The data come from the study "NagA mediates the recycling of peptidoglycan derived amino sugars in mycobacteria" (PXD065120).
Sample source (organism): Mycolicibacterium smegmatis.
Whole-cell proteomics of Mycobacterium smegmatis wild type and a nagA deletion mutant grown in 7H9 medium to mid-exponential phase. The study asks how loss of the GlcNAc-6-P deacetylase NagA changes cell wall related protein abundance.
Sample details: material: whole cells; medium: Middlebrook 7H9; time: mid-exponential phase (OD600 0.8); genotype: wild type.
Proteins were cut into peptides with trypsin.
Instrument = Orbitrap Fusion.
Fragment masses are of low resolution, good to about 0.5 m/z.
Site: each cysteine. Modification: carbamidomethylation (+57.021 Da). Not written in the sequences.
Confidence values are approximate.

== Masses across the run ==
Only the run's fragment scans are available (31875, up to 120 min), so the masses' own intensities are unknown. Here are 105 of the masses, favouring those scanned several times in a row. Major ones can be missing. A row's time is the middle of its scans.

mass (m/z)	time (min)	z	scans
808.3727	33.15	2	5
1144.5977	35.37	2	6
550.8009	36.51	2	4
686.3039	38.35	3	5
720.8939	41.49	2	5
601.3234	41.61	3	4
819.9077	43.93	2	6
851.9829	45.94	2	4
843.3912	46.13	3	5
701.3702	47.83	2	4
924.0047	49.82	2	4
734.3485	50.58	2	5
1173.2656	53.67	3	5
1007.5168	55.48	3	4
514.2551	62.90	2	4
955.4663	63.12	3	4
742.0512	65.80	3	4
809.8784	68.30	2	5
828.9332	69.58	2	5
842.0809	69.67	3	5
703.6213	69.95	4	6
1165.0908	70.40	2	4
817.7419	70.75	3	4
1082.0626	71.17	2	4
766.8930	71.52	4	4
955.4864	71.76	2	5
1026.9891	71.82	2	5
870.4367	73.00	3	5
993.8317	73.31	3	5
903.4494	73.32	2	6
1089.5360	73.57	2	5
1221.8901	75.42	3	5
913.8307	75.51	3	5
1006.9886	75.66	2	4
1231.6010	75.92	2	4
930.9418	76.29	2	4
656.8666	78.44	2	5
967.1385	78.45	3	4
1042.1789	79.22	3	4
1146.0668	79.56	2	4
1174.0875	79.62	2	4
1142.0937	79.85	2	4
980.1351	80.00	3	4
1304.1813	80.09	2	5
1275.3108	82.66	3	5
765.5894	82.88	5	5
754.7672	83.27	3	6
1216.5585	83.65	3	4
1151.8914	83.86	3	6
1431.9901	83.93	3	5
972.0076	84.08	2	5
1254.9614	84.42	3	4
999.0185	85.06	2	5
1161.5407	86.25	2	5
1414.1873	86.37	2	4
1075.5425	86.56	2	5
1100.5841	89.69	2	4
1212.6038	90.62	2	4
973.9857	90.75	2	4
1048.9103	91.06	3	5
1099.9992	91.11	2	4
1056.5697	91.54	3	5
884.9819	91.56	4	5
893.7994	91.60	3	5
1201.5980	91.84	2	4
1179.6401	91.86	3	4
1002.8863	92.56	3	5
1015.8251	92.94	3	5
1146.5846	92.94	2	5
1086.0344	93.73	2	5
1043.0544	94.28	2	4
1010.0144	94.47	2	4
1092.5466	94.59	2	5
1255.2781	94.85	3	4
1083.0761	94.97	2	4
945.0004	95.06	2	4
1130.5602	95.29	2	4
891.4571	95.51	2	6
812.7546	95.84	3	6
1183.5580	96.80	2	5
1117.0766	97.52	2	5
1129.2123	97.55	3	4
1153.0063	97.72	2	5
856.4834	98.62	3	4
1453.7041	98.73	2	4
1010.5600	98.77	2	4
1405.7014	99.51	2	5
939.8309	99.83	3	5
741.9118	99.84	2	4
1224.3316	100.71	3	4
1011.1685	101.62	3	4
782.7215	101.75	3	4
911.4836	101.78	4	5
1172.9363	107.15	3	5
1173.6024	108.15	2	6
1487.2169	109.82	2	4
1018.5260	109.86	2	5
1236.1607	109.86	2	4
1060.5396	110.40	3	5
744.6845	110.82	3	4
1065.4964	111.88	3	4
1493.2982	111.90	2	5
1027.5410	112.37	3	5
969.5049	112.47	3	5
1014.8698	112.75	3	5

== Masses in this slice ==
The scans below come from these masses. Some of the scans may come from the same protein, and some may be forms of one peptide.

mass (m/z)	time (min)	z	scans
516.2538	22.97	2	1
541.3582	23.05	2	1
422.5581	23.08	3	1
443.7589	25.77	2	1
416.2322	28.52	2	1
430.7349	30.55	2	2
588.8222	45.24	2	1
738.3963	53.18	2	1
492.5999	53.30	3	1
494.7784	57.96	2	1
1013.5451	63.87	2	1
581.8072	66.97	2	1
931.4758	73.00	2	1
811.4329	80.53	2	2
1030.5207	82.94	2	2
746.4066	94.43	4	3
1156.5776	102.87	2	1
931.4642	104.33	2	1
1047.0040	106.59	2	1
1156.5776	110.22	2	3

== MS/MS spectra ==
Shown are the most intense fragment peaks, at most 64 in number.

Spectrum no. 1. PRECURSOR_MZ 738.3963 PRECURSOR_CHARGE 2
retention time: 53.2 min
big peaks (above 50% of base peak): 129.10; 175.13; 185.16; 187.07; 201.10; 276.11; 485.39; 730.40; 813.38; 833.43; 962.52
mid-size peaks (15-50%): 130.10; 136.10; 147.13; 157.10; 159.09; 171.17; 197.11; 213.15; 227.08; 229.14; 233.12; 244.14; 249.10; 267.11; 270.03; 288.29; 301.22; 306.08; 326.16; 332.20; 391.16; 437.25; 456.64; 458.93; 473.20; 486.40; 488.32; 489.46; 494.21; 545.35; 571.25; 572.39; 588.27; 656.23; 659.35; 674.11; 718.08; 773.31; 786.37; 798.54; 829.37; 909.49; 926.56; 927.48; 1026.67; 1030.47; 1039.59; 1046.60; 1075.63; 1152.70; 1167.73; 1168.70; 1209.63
Proposed peptide: EHGLLLPVEPDTR (secure, 99%)
Fragment assignments: [(175.13, "y(1)"), (813.38, "y(7)"), (276.11, "y(2)"), (437.25, "b(4)"), (267.11, "b(2)"), (674.11, "y(12)²⁺"), (157.10, "y(1)-H2O"), (391.16, "y(3)"), (488.32, "y(4)"), (1039.59, "y(9)"), (332.20, "b(6)²⁺"), (1209.63, "y(11)"), (909.49, "y(8)-NH3"), (306.08, "b(3)-H2O"), (926.56, "y(8)"), (249.10, "b(2)-H2O"), (1152.70, "y(10)")]

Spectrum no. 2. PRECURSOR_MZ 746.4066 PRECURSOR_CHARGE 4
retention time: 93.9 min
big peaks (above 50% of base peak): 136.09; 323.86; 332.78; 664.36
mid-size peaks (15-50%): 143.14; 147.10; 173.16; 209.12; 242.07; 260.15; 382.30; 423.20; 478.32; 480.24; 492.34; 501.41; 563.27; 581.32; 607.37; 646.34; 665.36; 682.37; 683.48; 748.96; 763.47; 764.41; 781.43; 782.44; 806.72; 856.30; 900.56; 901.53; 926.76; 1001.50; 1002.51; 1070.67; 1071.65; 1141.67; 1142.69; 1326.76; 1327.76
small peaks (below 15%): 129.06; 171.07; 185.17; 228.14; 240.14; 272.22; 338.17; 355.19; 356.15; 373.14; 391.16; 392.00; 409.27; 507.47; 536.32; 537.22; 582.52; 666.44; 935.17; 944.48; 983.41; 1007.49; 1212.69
Proposed peptide: HASLATTVYGLGTVDGINAAGLGVHALYLK (secure, 99%)
Fragment assignments: [(136.09, "immonium Y"), (664.36, "b(7)-H2O or y(13)²⁺"), (781.43, "b(8)"), (1001.50, "b(10)"), (682.37, "b(7)"), (763.47, "b(16)-H2O²⁺ or b(8)-H2O"), (1141.67, "y(11)"), (900.56, "y(8)"), (1070.67, "y(10)"), (480.24, "b(5)"), (501.41, "b(10)²⁺"), (563.27, "b(6)-H2O"), (901.53, "y(8)+i"), (1326.76, "y(13)"), (423.20, "y(3)"), (782.44, "b(8)+i"), (607.37, "y(5)"), (1142.69, "y(11)+i"), (748.96, "y(15)²⁺"), (581.32, "b(6)"), (147.10, "y(1)"), (856.30, "y(17)²⁺"), (260.15, "y(2)"), (209.12, "b(2)"), (683.48, "b(7)+i"), (806.72, "y(16)²⁺"), (944.48, "b(9)"), (129.06, "y(1)-H2O"), (1212.69, "y(12)"), (409.27, "b(4)"), (507.47, "y(9)²⁺"), (935.17, "y(19)²⁺"), (536.32, "y(4)"), (391.16, "b(8)²⁺ or b(4)-H2O")]

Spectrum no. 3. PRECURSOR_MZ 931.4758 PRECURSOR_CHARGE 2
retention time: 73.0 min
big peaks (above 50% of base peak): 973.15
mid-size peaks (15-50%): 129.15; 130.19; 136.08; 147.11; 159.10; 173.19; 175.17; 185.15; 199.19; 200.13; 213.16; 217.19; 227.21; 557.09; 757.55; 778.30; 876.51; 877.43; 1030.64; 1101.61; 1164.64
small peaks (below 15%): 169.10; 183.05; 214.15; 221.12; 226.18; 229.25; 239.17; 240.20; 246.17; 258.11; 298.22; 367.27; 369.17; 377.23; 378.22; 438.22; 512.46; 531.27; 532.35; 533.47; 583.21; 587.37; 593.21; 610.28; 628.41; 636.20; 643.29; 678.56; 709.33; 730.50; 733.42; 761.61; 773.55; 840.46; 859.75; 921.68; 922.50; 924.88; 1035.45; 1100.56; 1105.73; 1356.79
Proposed peptide: LTEFHELVDGQFGTIR (probable, 90%)
Fragment assignments: [(175.17, "y(1)"), (876.51, "y(8)-NH3"), (757.55, "b(6)"), (778.30, "y(7)"), (1105.73, "y(10)"), (593.21, "y(5)"), (628.41, "b(5)"), (610.28, "b(5)-H2O")]

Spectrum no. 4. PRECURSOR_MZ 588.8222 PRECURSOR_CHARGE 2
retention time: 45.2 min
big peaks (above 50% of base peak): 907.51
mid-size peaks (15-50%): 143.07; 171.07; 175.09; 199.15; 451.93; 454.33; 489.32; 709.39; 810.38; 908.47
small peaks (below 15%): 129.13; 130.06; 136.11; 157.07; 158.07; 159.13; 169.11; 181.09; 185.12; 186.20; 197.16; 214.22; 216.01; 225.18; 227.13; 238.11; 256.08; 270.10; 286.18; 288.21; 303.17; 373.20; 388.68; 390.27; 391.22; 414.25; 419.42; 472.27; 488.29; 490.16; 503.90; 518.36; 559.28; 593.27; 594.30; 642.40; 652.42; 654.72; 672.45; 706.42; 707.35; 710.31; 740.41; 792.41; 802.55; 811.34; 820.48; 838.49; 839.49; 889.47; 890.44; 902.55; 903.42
Proposed peptide: GLVPTGYVSQR (secure, 99%)
Fragment assignments: [(907.51, "y(8)"), (810.38, "y(7)"), (709.39, "y(6)"), (454.33, "y(8)²⁺"), (171.07, "b(2)"), (143.07, "a(2)"), (908.47, "y(8)+i"), (175.09, "y(1)"), (489.32, "y(4)"), (710.31, "y(6)+i"), (811.34, "y(7)+i"), (652.42, "y(5)"), (889.47, "y(8)-H2O"), (490.16, "y(4)+i"), (390.27, "y(3)"), (136.11, "immonium Y"), (303.17, "y(2)"), (792.41, "y(7)-H2O"), (373.20, "y(3)-NH3"), (472.27, "y(4)-NH3"), (286.18, "y(2)-NH3")]

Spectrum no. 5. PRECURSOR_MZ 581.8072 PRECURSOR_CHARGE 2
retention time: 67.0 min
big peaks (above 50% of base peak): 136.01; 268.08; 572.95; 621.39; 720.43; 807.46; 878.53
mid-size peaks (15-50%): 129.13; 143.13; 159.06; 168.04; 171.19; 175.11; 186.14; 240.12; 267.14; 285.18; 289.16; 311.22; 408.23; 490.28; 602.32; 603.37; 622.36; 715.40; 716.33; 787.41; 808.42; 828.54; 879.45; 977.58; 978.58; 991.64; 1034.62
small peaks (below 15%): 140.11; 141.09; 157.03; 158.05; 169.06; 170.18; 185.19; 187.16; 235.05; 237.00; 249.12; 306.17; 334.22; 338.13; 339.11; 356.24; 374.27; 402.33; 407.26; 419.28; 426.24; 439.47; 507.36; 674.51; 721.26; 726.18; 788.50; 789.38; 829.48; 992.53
Proposed peptide: QGVASVMAIMR (secure, 99%)
Fragment assignments: [(878.53, "y(8)"), (572.95, "p-H2O²⁺"), (807.46, "y(7)"), (621.39, "y(5)"), (268.08, "b(3)-NH3"), (720.43, "y(6)"), (175.11, "y(1)"), (168.04, "b(2)-H2O"), (285.18, "b(3)"), (977.58, "y(9)"), (808.42, "y(7)+i"), (879.45, "y(8)+i"), (186.14, "b(2)"), (267.14, "b(3)-H2O"), (622.36, "y(5)+i"), (490.28, "y(4)"), (289.16, "y(2)-NH3"), (1034.62, "y(10)"), (311.22, "y(5)²⁺"), (978.58, "y(9)+i"), (419.28, "y(3)"), (338.13, "b(4)-H2O"), (158.05, "a(2) or y(1)-NH3"), (306.17, "y(2)"), (721.26, "y(6)+i"), (426.24, "b(5)-NH3"), (356.24, "b(4)")]

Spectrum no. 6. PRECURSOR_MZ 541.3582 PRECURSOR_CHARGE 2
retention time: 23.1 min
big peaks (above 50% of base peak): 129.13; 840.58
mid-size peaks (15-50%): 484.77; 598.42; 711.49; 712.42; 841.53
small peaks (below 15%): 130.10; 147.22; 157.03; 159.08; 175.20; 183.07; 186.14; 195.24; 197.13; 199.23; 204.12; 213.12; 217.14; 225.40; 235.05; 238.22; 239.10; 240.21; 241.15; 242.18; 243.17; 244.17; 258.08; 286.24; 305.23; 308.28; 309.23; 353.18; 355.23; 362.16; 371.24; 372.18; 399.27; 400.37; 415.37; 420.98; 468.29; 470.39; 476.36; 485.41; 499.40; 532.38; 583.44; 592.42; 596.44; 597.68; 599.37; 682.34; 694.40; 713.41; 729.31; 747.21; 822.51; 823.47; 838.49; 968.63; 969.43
Proposed peptide: IKEIVVRPK (secure, 99%)
Fragment assignments: [(129.13, "y(1)-H2O"), (840.58, "y(7)"), (711.49, "y(6)"), (841.53, "y(7)+i"), (484.77, "y(8)²⁺"), (598.42, "y(5)"), (712.42, "y(6)+i"), (371.24, "b(3)"), (242.18, "b(2)"), (499.40, "y(4)"), (244.17, "y(2)"), (400.37, "y(3)"), (823.47, "y(7)-NH3"), (599.37, "y(5)+i"), (968.63, "y(8)"), (822.51, "y(7)-H2O"), (372.18, "b(3)+i"), (694.40, "y(6)-NH3"), (583.44, "b(5)"), (147.22, "y(1)"), (838.49, "b(7)"), (969.43, "y(8)+i"), (353.18, "b(3)-H2O"), (532.38, "p-H2O²⁺")]

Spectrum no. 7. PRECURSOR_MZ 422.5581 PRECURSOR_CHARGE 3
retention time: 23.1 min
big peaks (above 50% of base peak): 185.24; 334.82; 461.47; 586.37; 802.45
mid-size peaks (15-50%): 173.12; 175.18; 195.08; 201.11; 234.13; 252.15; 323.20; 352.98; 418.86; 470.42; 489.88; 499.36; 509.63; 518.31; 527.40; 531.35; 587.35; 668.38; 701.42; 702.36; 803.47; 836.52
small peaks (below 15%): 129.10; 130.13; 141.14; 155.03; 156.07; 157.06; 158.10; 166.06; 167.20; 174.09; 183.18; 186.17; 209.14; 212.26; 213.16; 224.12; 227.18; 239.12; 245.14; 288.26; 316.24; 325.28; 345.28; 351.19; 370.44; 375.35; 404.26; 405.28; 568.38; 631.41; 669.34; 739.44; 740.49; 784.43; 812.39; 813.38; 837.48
Proposed peptide: IVGGHTDSPNLR (secure, 99%)
Fragment assignments: [(586.37, "y(5)"), (185.24, "a(2)"), (802.45, "y(7)"), (701.42, "y(6)"), (175.18, "y(1)"), (587.35, "y(5)+i"), (499.36, "y(4)"), (252.15, "b(3)-H2O"), (803.47, "y(7)+i"), (470.42, "y(8)²⁺"), (518.31, "y(10)-H2O²⁺"), (527.40, "y(10)²⁺"), (702.36, "y(6)+i"), (489.88, "b(10)²⁺ or y(9)-H2O²⁺"), (351.19, "y(6)²⁺"), (784.43, "y(7)-H2O"), (375.35, "b(8)-H2O²⁺"), (288.26, "y(2)")]

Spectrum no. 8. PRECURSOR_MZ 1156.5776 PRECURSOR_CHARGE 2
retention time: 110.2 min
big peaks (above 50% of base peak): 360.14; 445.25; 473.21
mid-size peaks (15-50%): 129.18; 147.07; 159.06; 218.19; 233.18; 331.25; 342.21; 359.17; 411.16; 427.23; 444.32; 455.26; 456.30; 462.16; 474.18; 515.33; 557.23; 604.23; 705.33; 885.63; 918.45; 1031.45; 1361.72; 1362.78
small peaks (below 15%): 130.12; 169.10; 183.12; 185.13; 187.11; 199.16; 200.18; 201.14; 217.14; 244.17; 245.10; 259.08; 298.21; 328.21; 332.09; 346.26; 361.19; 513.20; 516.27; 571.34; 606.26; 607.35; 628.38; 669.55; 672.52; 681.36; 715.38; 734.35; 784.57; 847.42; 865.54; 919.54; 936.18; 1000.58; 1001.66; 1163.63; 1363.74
Proposed peptide: QFTLMTNDPTYDEQLALLAK (secure, 99%)
Fragment assignments: [(473.21, "b(4)-NH3"), (360.14, "b(3)-NH3"), (331.25, "y(3)"), (218.19, "y(2)"), (444.32, "y(4)"), (1361.72, "y(12)"), (1362.78, "y(12)+i"), (474.18, "b(4)-NH3+i"), (147.07, "y(1)"), (359.17, "b(3)-H2O"), (515.33, "y(5)"), (129.18, "y(1)-H2O"), (705.33, "b(6)-NH3"), (604.23, "b(5)-NH3"), (885.63, "y(8)"), (1031.45, "b(9)-NH3"), (361.19, "b(3)-NH3+i"), (628.38, "y(6)"), (681.36, "y(12)²⁺"), (1163.63, "y(10)"), (1000.58, "y(9)"), (259.08, "b(2)-NH3")]

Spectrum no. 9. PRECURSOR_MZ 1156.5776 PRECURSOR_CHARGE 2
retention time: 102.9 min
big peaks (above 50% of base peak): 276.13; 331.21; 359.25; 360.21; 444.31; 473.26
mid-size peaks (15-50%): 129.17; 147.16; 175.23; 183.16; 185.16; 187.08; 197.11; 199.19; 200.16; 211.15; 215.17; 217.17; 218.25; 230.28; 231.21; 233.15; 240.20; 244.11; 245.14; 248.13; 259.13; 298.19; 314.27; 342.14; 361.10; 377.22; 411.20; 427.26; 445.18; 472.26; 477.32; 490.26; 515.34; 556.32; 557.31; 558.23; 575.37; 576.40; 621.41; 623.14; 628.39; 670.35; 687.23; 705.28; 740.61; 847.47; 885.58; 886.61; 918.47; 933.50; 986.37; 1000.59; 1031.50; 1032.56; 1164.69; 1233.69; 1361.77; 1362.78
The same precursor as scan 8, but 7 min earlier. Recurring here: scan 8's y(2), y(3), y(4), y(5), y(6), y(8), y(9) and y(12).
Proposed peptide: QFTLMTNDPTYDEQLALLAK (secure, 99%)
Fragment assignments: [(359.25, "b(3)-H2O"), (473.26, "b(4)-NH3"), (331.21, "y(3)"), (276.13, "b(2)"), (444.31, "y(4)"), (248.13, "a(2)"), (129.17, "y(1)-H2O"), (377.22, "b(3)"), (218.25, "y(2)"), (427.26, "y(4)-NH3"), (490.26, "b(4)"), (515.34, "y(5)"), (472.26, "b(4)-H2O"), (885.58, "y(8)"), (200.16, "y(2)-H2O"), (1361.77, "y(12)"), (259.13, "b(2)-NH3"), (628.39, "y(6)"), (314.27, "y(3)-NH3"), (147.16, "y(1)"), (1000.59, "y(9)"), (621.41, "b(5)"), (1031.50, "b(9)-NH3"), (933.50, "b(8)-H2O"), (705.28, "b(6)-NH3"), (886.61, "y(8)+i")]

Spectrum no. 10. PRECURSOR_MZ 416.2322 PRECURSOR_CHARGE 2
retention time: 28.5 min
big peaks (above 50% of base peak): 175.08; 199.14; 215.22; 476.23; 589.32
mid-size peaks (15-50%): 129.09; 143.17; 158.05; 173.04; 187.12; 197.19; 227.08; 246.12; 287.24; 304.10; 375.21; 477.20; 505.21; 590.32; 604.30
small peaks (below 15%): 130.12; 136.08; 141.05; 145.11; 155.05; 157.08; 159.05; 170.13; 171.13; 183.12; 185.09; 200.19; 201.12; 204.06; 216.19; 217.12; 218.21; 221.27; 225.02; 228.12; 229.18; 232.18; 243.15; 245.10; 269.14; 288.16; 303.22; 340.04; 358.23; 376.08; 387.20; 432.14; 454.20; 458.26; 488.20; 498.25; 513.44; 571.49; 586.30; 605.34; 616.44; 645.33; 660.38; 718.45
Proposed peptide: ELLTAER (secure, 99%)
Fragment assignments: [(215.22, "a(2)"), (175.08, "y(1)"), (476.23, "y(4)"), (589.32, "y(5)"), (375.21, "y(3)"), (158.05, "y(1)-NH3"), (304.10, "y(2)"), (590.32, "y(5)+i"), (477.20, "y(4)+i"), (376.08, "y(3)+i"), (157.08, "y(1)-H2O"), (225.02, "b(2)-H2O"), (243.15, "b(2)"), (458.26, "y(4)-H2O")]

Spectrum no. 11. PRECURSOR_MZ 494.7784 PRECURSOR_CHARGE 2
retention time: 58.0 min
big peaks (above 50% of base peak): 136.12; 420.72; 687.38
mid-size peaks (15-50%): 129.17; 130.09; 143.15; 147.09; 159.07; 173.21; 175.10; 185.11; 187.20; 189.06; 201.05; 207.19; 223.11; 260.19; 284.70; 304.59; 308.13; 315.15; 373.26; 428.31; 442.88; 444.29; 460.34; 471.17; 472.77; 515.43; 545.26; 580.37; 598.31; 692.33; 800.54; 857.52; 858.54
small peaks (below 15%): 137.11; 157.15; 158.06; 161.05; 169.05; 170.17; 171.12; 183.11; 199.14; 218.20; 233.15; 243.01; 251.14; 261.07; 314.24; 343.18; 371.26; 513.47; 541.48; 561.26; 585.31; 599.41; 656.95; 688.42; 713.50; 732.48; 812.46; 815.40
Proposed peptide: MGLGDAALIK (secure, 99%)
Fragment assignments: [(687.38, "y(7)"), (857.52, "y(9)"), (129.17, "y(1)-H2O"), (147.09, "y(1)"), (189.06, "b(2)"), (260.19, "y(2)"), (515.43, "y(5)"), (444.29, "y(4)"), (545.26, "b(6)"), (858.54, "y(9)+i"), (800.54, "y(8)"), (373.26, "y(3)"), (688.42, "y(7)+i"), (161.05, "a(2)")]

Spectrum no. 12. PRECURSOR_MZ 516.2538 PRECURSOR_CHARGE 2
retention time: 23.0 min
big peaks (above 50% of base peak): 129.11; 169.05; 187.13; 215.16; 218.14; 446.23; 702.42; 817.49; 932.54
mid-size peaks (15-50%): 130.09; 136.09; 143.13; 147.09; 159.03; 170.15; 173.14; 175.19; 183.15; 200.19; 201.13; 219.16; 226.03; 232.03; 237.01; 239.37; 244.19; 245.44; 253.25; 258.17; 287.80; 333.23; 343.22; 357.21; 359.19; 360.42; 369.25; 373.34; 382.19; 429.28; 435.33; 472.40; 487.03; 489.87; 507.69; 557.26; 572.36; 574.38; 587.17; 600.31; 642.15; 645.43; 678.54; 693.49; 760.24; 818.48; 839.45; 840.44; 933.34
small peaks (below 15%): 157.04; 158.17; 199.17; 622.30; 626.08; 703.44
Proposed peptide: VDDGAQLDAK (secure, 99%)
Fragment assignments: [(129.11, "y(1)-H2O"), (817.49, "y(8)"), (187.13, "a(2)"), (446.23, "y(4)"), (215.16, "b(2)"), (932.54, "y(9)"), (218.14, "y(2)"), (702.42, "y(7)"), (287.80, "y(5)²⁺"), (333.23, "y(3)"), (574.38, "y(5)"), (147.09, "y(1)"), (818.48, "y(8)+i"), (429.28, "y(4)-NH3"), (359.19, "a(4)"), (201.13, "y(2)-NH3"), (369.25, "b(4)-H2O"), (200.19, "y(2)-H2O"), (645.43, "y(6)"), (703.44, "y(7)+i")]

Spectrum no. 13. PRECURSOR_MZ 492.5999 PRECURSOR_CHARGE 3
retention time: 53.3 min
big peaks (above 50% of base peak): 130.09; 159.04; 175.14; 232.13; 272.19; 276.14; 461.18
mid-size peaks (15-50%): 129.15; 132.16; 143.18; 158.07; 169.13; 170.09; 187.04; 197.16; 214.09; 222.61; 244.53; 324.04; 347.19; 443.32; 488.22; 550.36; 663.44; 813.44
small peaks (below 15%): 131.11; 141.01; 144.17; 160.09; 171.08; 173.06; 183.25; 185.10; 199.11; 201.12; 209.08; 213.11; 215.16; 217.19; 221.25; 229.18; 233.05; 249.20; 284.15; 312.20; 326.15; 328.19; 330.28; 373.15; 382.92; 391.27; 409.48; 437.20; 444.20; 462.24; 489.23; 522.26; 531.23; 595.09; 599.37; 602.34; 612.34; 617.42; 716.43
The same neutral mass as scan 1, in a different charge state and at about the same time. The peaks in common include that scan's b(4), y(1), y(2), y(3), y(4) and y(7).
Proposed peptide: EHGLLLPVEPDTR (secure, 99%)
Fragment assignments: [(276.14, "y(2)"), (175.14, "y(1)"), (663.44, "b(6)"), (488.22, "y(4)"), (158.07, "y(1)-NH3"), (550.36, "b(5)"), (813.44, "y(7)"), (437.20, "b(4)"), (716.43, "y(6)"), (391.27, "y(3)"), (617.42, "y(5)")]

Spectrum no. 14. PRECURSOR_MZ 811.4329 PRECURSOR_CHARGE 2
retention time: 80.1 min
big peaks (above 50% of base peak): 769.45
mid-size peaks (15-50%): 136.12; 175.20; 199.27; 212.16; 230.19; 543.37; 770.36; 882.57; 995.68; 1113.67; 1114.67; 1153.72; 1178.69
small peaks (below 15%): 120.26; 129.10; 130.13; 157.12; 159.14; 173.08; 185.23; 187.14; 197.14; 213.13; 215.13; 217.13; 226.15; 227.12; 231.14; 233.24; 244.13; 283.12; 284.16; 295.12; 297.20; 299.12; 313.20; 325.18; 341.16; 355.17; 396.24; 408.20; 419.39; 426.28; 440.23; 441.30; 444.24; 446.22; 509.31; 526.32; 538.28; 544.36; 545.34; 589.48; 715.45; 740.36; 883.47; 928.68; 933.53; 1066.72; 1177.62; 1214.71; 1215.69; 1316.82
Proposed peptide: AAYYSALLPEPTGIR (secure, 99%)
Fragment assignments: [(769.45, "y(7)"), (136.12, "immonium Y"), (543.37, "y(5)"), (882.57, "y(8)"), (995.68, "y(9)"), (1153.72, "y(11)"), (770.36, "y(7)+i"), (175.20, "y(1)"), (1066.72, "y(10)"), (446.22, "y(4)"), (544.36, "y(5)+i"), (883.47, "y(8)+i"), (526.32, "y(5)-NH3"), (538.28, "b(5)-H2O"), (441.30, "a(4)"), (157.12, "y(1)-H2O"), (1316.82, "y(12)")]

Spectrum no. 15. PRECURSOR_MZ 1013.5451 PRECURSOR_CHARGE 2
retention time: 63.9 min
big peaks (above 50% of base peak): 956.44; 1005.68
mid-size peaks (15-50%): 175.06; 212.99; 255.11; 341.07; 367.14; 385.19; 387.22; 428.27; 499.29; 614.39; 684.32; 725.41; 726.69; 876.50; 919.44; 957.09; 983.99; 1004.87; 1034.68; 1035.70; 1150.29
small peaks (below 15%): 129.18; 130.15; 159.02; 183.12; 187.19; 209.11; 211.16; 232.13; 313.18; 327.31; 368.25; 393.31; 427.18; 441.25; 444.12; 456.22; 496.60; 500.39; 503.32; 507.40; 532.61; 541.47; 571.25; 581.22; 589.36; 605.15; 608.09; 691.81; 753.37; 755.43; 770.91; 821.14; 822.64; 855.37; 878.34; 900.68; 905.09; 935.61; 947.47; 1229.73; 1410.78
Proposed peptide: DRDGGLLAGHPVIPENPLR (secure, 99%)
Fragment assignments: [(956.44, "y(18)²⁺"), (175.06, "y(1)"), (1004.87, "p-H2O²⁺"), (387.22, "b(3)"), (499.29, "y(4)"), (1034.68, "y(9)"), (725.41, "y(6)"), (255.11, "b(2)-NH3"), (385.19, "y(3)"), (614.39, "b(6)"), (878.34, "y(17)²⁺"), (855.37, "b(9)"), (444.12, "b(4)"), (427.18, "b(4)-NH3")]

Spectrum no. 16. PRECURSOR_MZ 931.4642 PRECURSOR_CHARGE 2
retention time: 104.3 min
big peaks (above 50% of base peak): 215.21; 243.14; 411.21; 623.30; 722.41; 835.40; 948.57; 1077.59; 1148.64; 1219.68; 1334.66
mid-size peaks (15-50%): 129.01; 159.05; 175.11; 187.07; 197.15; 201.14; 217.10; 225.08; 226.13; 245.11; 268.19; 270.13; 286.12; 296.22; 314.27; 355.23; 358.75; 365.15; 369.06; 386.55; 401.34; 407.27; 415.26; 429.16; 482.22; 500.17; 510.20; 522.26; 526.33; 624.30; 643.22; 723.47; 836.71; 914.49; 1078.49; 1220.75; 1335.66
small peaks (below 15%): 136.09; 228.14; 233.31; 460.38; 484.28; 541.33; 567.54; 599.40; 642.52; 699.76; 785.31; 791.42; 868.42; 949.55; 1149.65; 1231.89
Proposed peptide: ELADVDAAELIVTDTMR (secure, 99%)
Fragment assignments: [(1077.59, "y(9)"), (1334.66, "y(12)"), (948.57, "y(8)"), (835.40, "y(7)"), (215.21, "a(2)"), (411.21, "b(4)-H2O"), (722.41, "y(6)"), (1148.64, "y(10)"), (623.30, "y(5)"), (1219.68, "y(11)"), (243.14, "b(2)"), (407.27, "y(3)"), (1335.66, "y(12)+i"), (175.11, "y(1)"), (510.20, "b(5)-H2O"), (296.22, "b(3)-H2O"), (1078.49, "y(9)+i"), (314.27, "b(3)"), (914.49, "b(9)"), (225.08, "b(2)-H2O"), (1220.75, "y(11)+i"), (723.47, "y(6)+i"), (429.16, "b(4)"), (286.12, "a(3)"), (624.30, "y(5)+i"), (522.26, "y(4)"), (643.22, "b(6)"), (1149.65, "y(10)+i"), (785.31, "b(8)"), (949.55, "y(8)+i")]

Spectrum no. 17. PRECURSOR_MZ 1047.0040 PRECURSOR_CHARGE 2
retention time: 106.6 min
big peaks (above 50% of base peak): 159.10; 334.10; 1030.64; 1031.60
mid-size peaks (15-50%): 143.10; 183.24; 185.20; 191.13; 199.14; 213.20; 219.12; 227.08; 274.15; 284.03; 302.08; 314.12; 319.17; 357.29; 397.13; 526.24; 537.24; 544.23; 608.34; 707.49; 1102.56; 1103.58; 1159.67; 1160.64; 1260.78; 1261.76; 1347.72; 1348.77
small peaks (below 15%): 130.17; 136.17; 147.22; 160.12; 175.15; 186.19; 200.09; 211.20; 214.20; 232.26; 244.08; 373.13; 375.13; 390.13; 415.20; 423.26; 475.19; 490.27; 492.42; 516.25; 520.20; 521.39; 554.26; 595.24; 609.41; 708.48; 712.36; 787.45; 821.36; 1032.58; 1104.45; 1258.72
Proposed peptide: SMDWPESTEPLIVAFASGR (secure, 99%)
Fragment assignments: [(1030.64, "y(10)"), (159.10, "immonium W"), (334.10, "b(3)"), (1031.60, "y(10)+i"), (608.34, "y(6)"), (707.49, "y(7)"), (1260.78, "y(12)"), (191.13, "a(2)"), (1347.72, "y(13)"), (1261.76, "y(12)+i"), (1348.77, "y(13)+i"), (219.12, "b(2)"), (319.17, "y(3)"), (1159.67, "y(11)"), (537.24, "y(5)"), (787.45, "y(15)²⁺"), (390.13, "y(4)"), (708.48, "y(7)+i"), (175.15, "y(1)"), (609.41, "y(6)+i"), (520.20, "b(4)"), (232.26, "y(2)")]

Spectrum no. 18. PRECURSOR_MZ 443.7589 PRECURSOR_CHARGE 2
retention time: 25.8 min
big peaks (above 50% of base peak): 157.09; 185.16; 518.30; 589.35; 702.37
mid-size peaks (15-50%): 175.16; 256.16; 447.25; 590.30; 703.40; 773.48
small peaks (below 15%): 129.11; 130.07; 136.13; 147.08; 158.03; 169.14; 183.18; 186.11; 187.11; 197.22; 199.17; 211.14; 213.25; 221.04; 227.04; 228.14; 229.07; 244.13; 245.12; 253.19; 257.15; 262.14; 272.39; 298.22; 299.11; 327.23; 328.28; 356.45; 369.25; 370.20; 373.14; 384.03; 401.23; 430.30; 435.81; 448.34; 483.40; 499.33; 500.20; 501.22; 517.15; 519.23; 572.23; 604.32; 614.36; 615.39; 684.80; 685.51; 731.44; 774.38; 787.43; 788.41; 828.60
Proposed peptide: IALAAGQSR (secure, 99%)
Fragment assignments: [(185.16, "b(2)"), (589.35, "y(6)"), (157.09, "a(2) or y(1)-H2O"), (518.30, "y(5)"), (702.37, "y(7)"), (773.48, "y(8)"), (447.25, "y(4)"), (590.30, "y(6)+i"), (175.16, "y(1)"), (703.40, "y(7)+i"), (774.38, "y(8)+i"), (519.23, "y(5)+i"), (245.12, "y(2)-NH3"), (298.22, "b(3)"), (501.22, "y(5)-NH3"), (430.30, "y(4)-NH3"), (262.14, "y(2)"), (448.34, "y(4)+i"), (500.20, "y(5)-H2O"), (369.25, "b(4)"), (244.13, "y(2)-H2O")]

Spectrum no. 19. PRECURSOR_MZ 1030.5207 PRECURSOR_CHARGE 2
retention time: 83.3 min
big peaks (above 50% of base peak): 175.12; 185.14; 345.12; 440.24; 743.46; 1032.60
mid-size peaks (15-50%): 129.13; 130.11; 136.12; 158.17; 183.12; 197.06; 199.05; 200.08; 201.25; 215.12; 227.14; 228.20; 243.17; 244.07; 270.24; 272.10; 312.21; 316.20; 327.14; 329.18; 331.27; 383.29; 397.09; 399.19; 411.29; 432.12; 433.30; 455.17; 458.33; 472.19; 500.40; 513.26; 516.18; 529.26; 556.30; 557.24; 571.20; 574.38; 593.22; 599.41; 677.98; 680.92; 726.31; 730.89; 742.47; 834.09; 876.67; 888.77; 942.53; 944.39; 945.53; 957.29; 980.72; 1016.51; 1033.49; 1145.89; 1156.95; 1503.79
Proposed peptide: GWTLVSGGGNVSAMGAVAQAAR (probable, 90%)
Fragment assignments: [(175.12, "y(1)"), (1032.60, "y(11)"), (345.12, "b(3)"), (440.24, "b(4)-H2O"), (743.46, "y(8)"), (244.07, "b(2)"), (327.14, "b(3)-H2O"), (1033.49, "y(11)+i"), (228.20, "y(2)-H2O"), (557.24, "b(5)"), (1503.79, "y(17)"), (458.33, "b(4)"), (516.18, "y(5)"), (529.26, "a(5)"), (945.53, "y(10)"), (726.31, "y(8)-NH3")]

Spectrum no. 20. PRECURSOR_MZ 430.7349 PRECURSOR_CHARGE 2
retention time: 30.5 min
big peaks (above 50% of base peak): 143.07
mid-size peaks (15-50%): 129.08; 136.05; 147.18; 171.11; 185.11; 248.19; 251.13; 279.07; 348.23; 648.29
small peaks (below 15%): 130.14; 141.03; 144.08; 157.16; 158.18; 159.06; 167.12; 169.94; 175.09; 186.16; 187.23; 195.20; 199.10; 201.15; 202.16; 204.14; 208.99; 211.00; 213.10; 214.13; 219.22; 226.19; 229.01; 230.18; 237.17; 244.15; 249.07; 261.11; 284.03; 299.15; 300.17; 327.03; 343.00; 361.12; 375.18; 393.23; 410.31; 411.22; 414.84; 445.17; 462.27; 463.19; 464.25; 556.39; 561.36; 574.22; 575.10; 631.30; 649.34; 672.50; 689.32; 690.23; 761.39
Proposed peptide: VLWNSNK (secure, 99%)
Fragment assignments: [(185.11, "a(2)"), (129.08, "y(1)-H2O"), (648.29, "y(5)"), (348.23, "y(3)"), (147.18, "y(1)"), (159.06, "immonium W"), (462.27, "y(4)"), (261.11, "y(2)"), (761.39, "y(6)"), (445.17, "y(4)-NH3"), (649.34, "y(5)+i"), (213.10, "b(2)"), (244.15, "y(2)-NH3"), (463.19, "y(4)+i"), (631.30, "y(5)-NH3"), (195.20, "b(2)-H2O")]

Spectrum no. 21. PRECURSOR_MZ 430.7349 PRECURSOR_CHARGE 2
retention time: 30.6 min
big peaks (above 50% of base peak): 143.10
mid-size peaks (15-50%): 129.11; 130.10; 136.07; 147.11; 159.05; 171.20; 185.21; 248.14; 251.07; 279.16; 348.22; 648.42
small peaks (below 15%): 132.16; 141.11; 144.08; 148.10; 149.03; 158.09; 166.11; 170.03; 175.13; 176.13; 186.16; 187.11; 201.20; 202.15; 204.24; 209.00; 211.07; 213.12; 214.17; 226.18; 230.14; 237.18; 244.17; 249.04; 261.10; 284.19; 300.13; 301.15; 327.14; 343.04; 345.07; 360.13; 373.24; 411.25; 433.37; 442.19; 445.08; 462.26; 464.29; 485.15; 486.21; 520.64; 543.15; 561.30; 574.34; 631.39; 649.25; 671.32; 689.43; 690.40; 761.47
Same precursor as scan 20 and at about the same time. The peaks in common include that scan's b(2), y(1), y(2), y(3), y(4), y(5) and y(6).
Proposed peptide: VLWNSNK (secure, 99%)
Fragment assignments: [(185.21, "a(2)"), (129.11, "y(1)-H2O"), (648.42, "y(5)"), (159.05, "immonium W"), (147.11, "y(1)"), (348.22, "y(3)"), (462.26, "y(4)"), (261.10, "y(2)"), (761.47, "y(6)"), (244.17, "y(2)-NH3"), (213.12, "b(2)"), (649.25, "y(5)+i"), (631.39, "y(5)-NH3")]

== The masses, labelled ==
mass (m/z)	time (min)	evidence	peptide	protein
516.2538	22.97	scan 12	VDDGAQLDAK	nadC
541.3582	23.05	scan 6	IKEIVVRPK	Anion-transporting ATPase (I7FME3)
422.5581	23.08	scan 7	IVGGHTDSPNLR	apeB
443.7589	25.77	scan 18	IALAAGQSR	apeB
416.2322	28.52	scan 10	ELLTAER	nadC
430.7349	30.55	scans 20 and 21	VLWNSNK	Choloylglycine hydrolase, putative (A0R3F5)
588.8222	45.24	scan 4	GLVPTGYVSQR	Cytokinin riboside 5'-monophosphate phosphoribohydrolase (A0R2E9)
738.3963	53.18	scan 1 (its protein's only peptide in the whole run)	EHGLLLPVEPDTR	DNA 3'-5' helicase (I7FZ56) (rests on one peptide)
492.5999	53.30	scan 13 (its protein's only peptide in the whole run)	EHGLLLPVEPDTR	DNA 3'-5' helicase (I7FZ56) (rests on one peptide)
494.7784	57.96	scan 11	MGLGDAALIK	nadC
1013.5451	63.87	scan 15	DRDGGLLAGHPVIPENPLR	Choloylglycine hydrolase, putative (A0R3F5)
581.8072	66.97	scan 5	QGVASVMAIMR	Choloylglycine hydrolase, putative (A0R3F5)
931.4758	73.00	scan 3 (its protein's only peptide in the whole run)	LTEFHELVDGQFGTIR	DUF3046 domain-containing protein (A0QVU7) (rests on one peptide)
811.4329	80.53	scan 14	AAYYSALLPEPTGIR	Choloylglycine hydrolase, putative (A0R3F5)
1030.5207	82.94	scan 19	GWTLVSGGGNVSAMGAVAQAAR	Cytokinin riboside 5'-monophosphate phosphoribohydrolase (A0R2E9)
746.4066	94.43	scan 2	HASLATTVYGLGTVDGINAAGLGVHALYLK	Choloylglycine hydrolase, putative (A0R3F5)
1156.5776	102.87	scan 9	QFTLMTNDPTYDEQLALLAK	Choloylglycine hydrolase, putative (A0R3F5)
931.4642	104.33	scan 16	ELADVDAAELIVTDTMR	Cytokinin riboside 5'-monophosphate phosphoribohydrolase (A0R2E9)
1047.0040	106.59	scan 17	SMDWPESTEPLIVAFASGR	Choloylglycine hydrolase, putative (A0R3F5)
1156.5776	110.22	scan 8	QFTLMTNDPTYDEQLALLAK	Choloylglycine hydrolase, putative (A0R3F5)

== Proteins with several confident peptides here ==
- Scans 2, 5, 8, 9, 14, 15, 17, 20 and 21: 7 peptides of Choloylglycine hydrolase, putative (MSMEG_5454, A0R3F5). These scans cover residues 5-11, 19-56, 61-90, 172-191 and 216-241 of its 323 residues.
- Scans 4, 16 and 19: 3 peptides of Cytokinin riboside 5'-monophosphate phosphoribohydrolase (MSMEG_5087, A0R2E9). These scans cover residues 48-69, 87-103 and 163-173 of its 194 residues.
- Scans 7 and 18: 2 peptides of Probable M18 family aminopeptidase 2 (apeB, I7FLC6). These scans cover residues 72-83 and 278-286 of its 421 residues.
- Scans 10, 11 and 12: 3 peptides of Nicotinate-nucleotide pyrophosphorylase [carboxylating] (nadC, A0QX77). These scans cover residues 81-90, 102-108 and 166-175 of its 288 residues.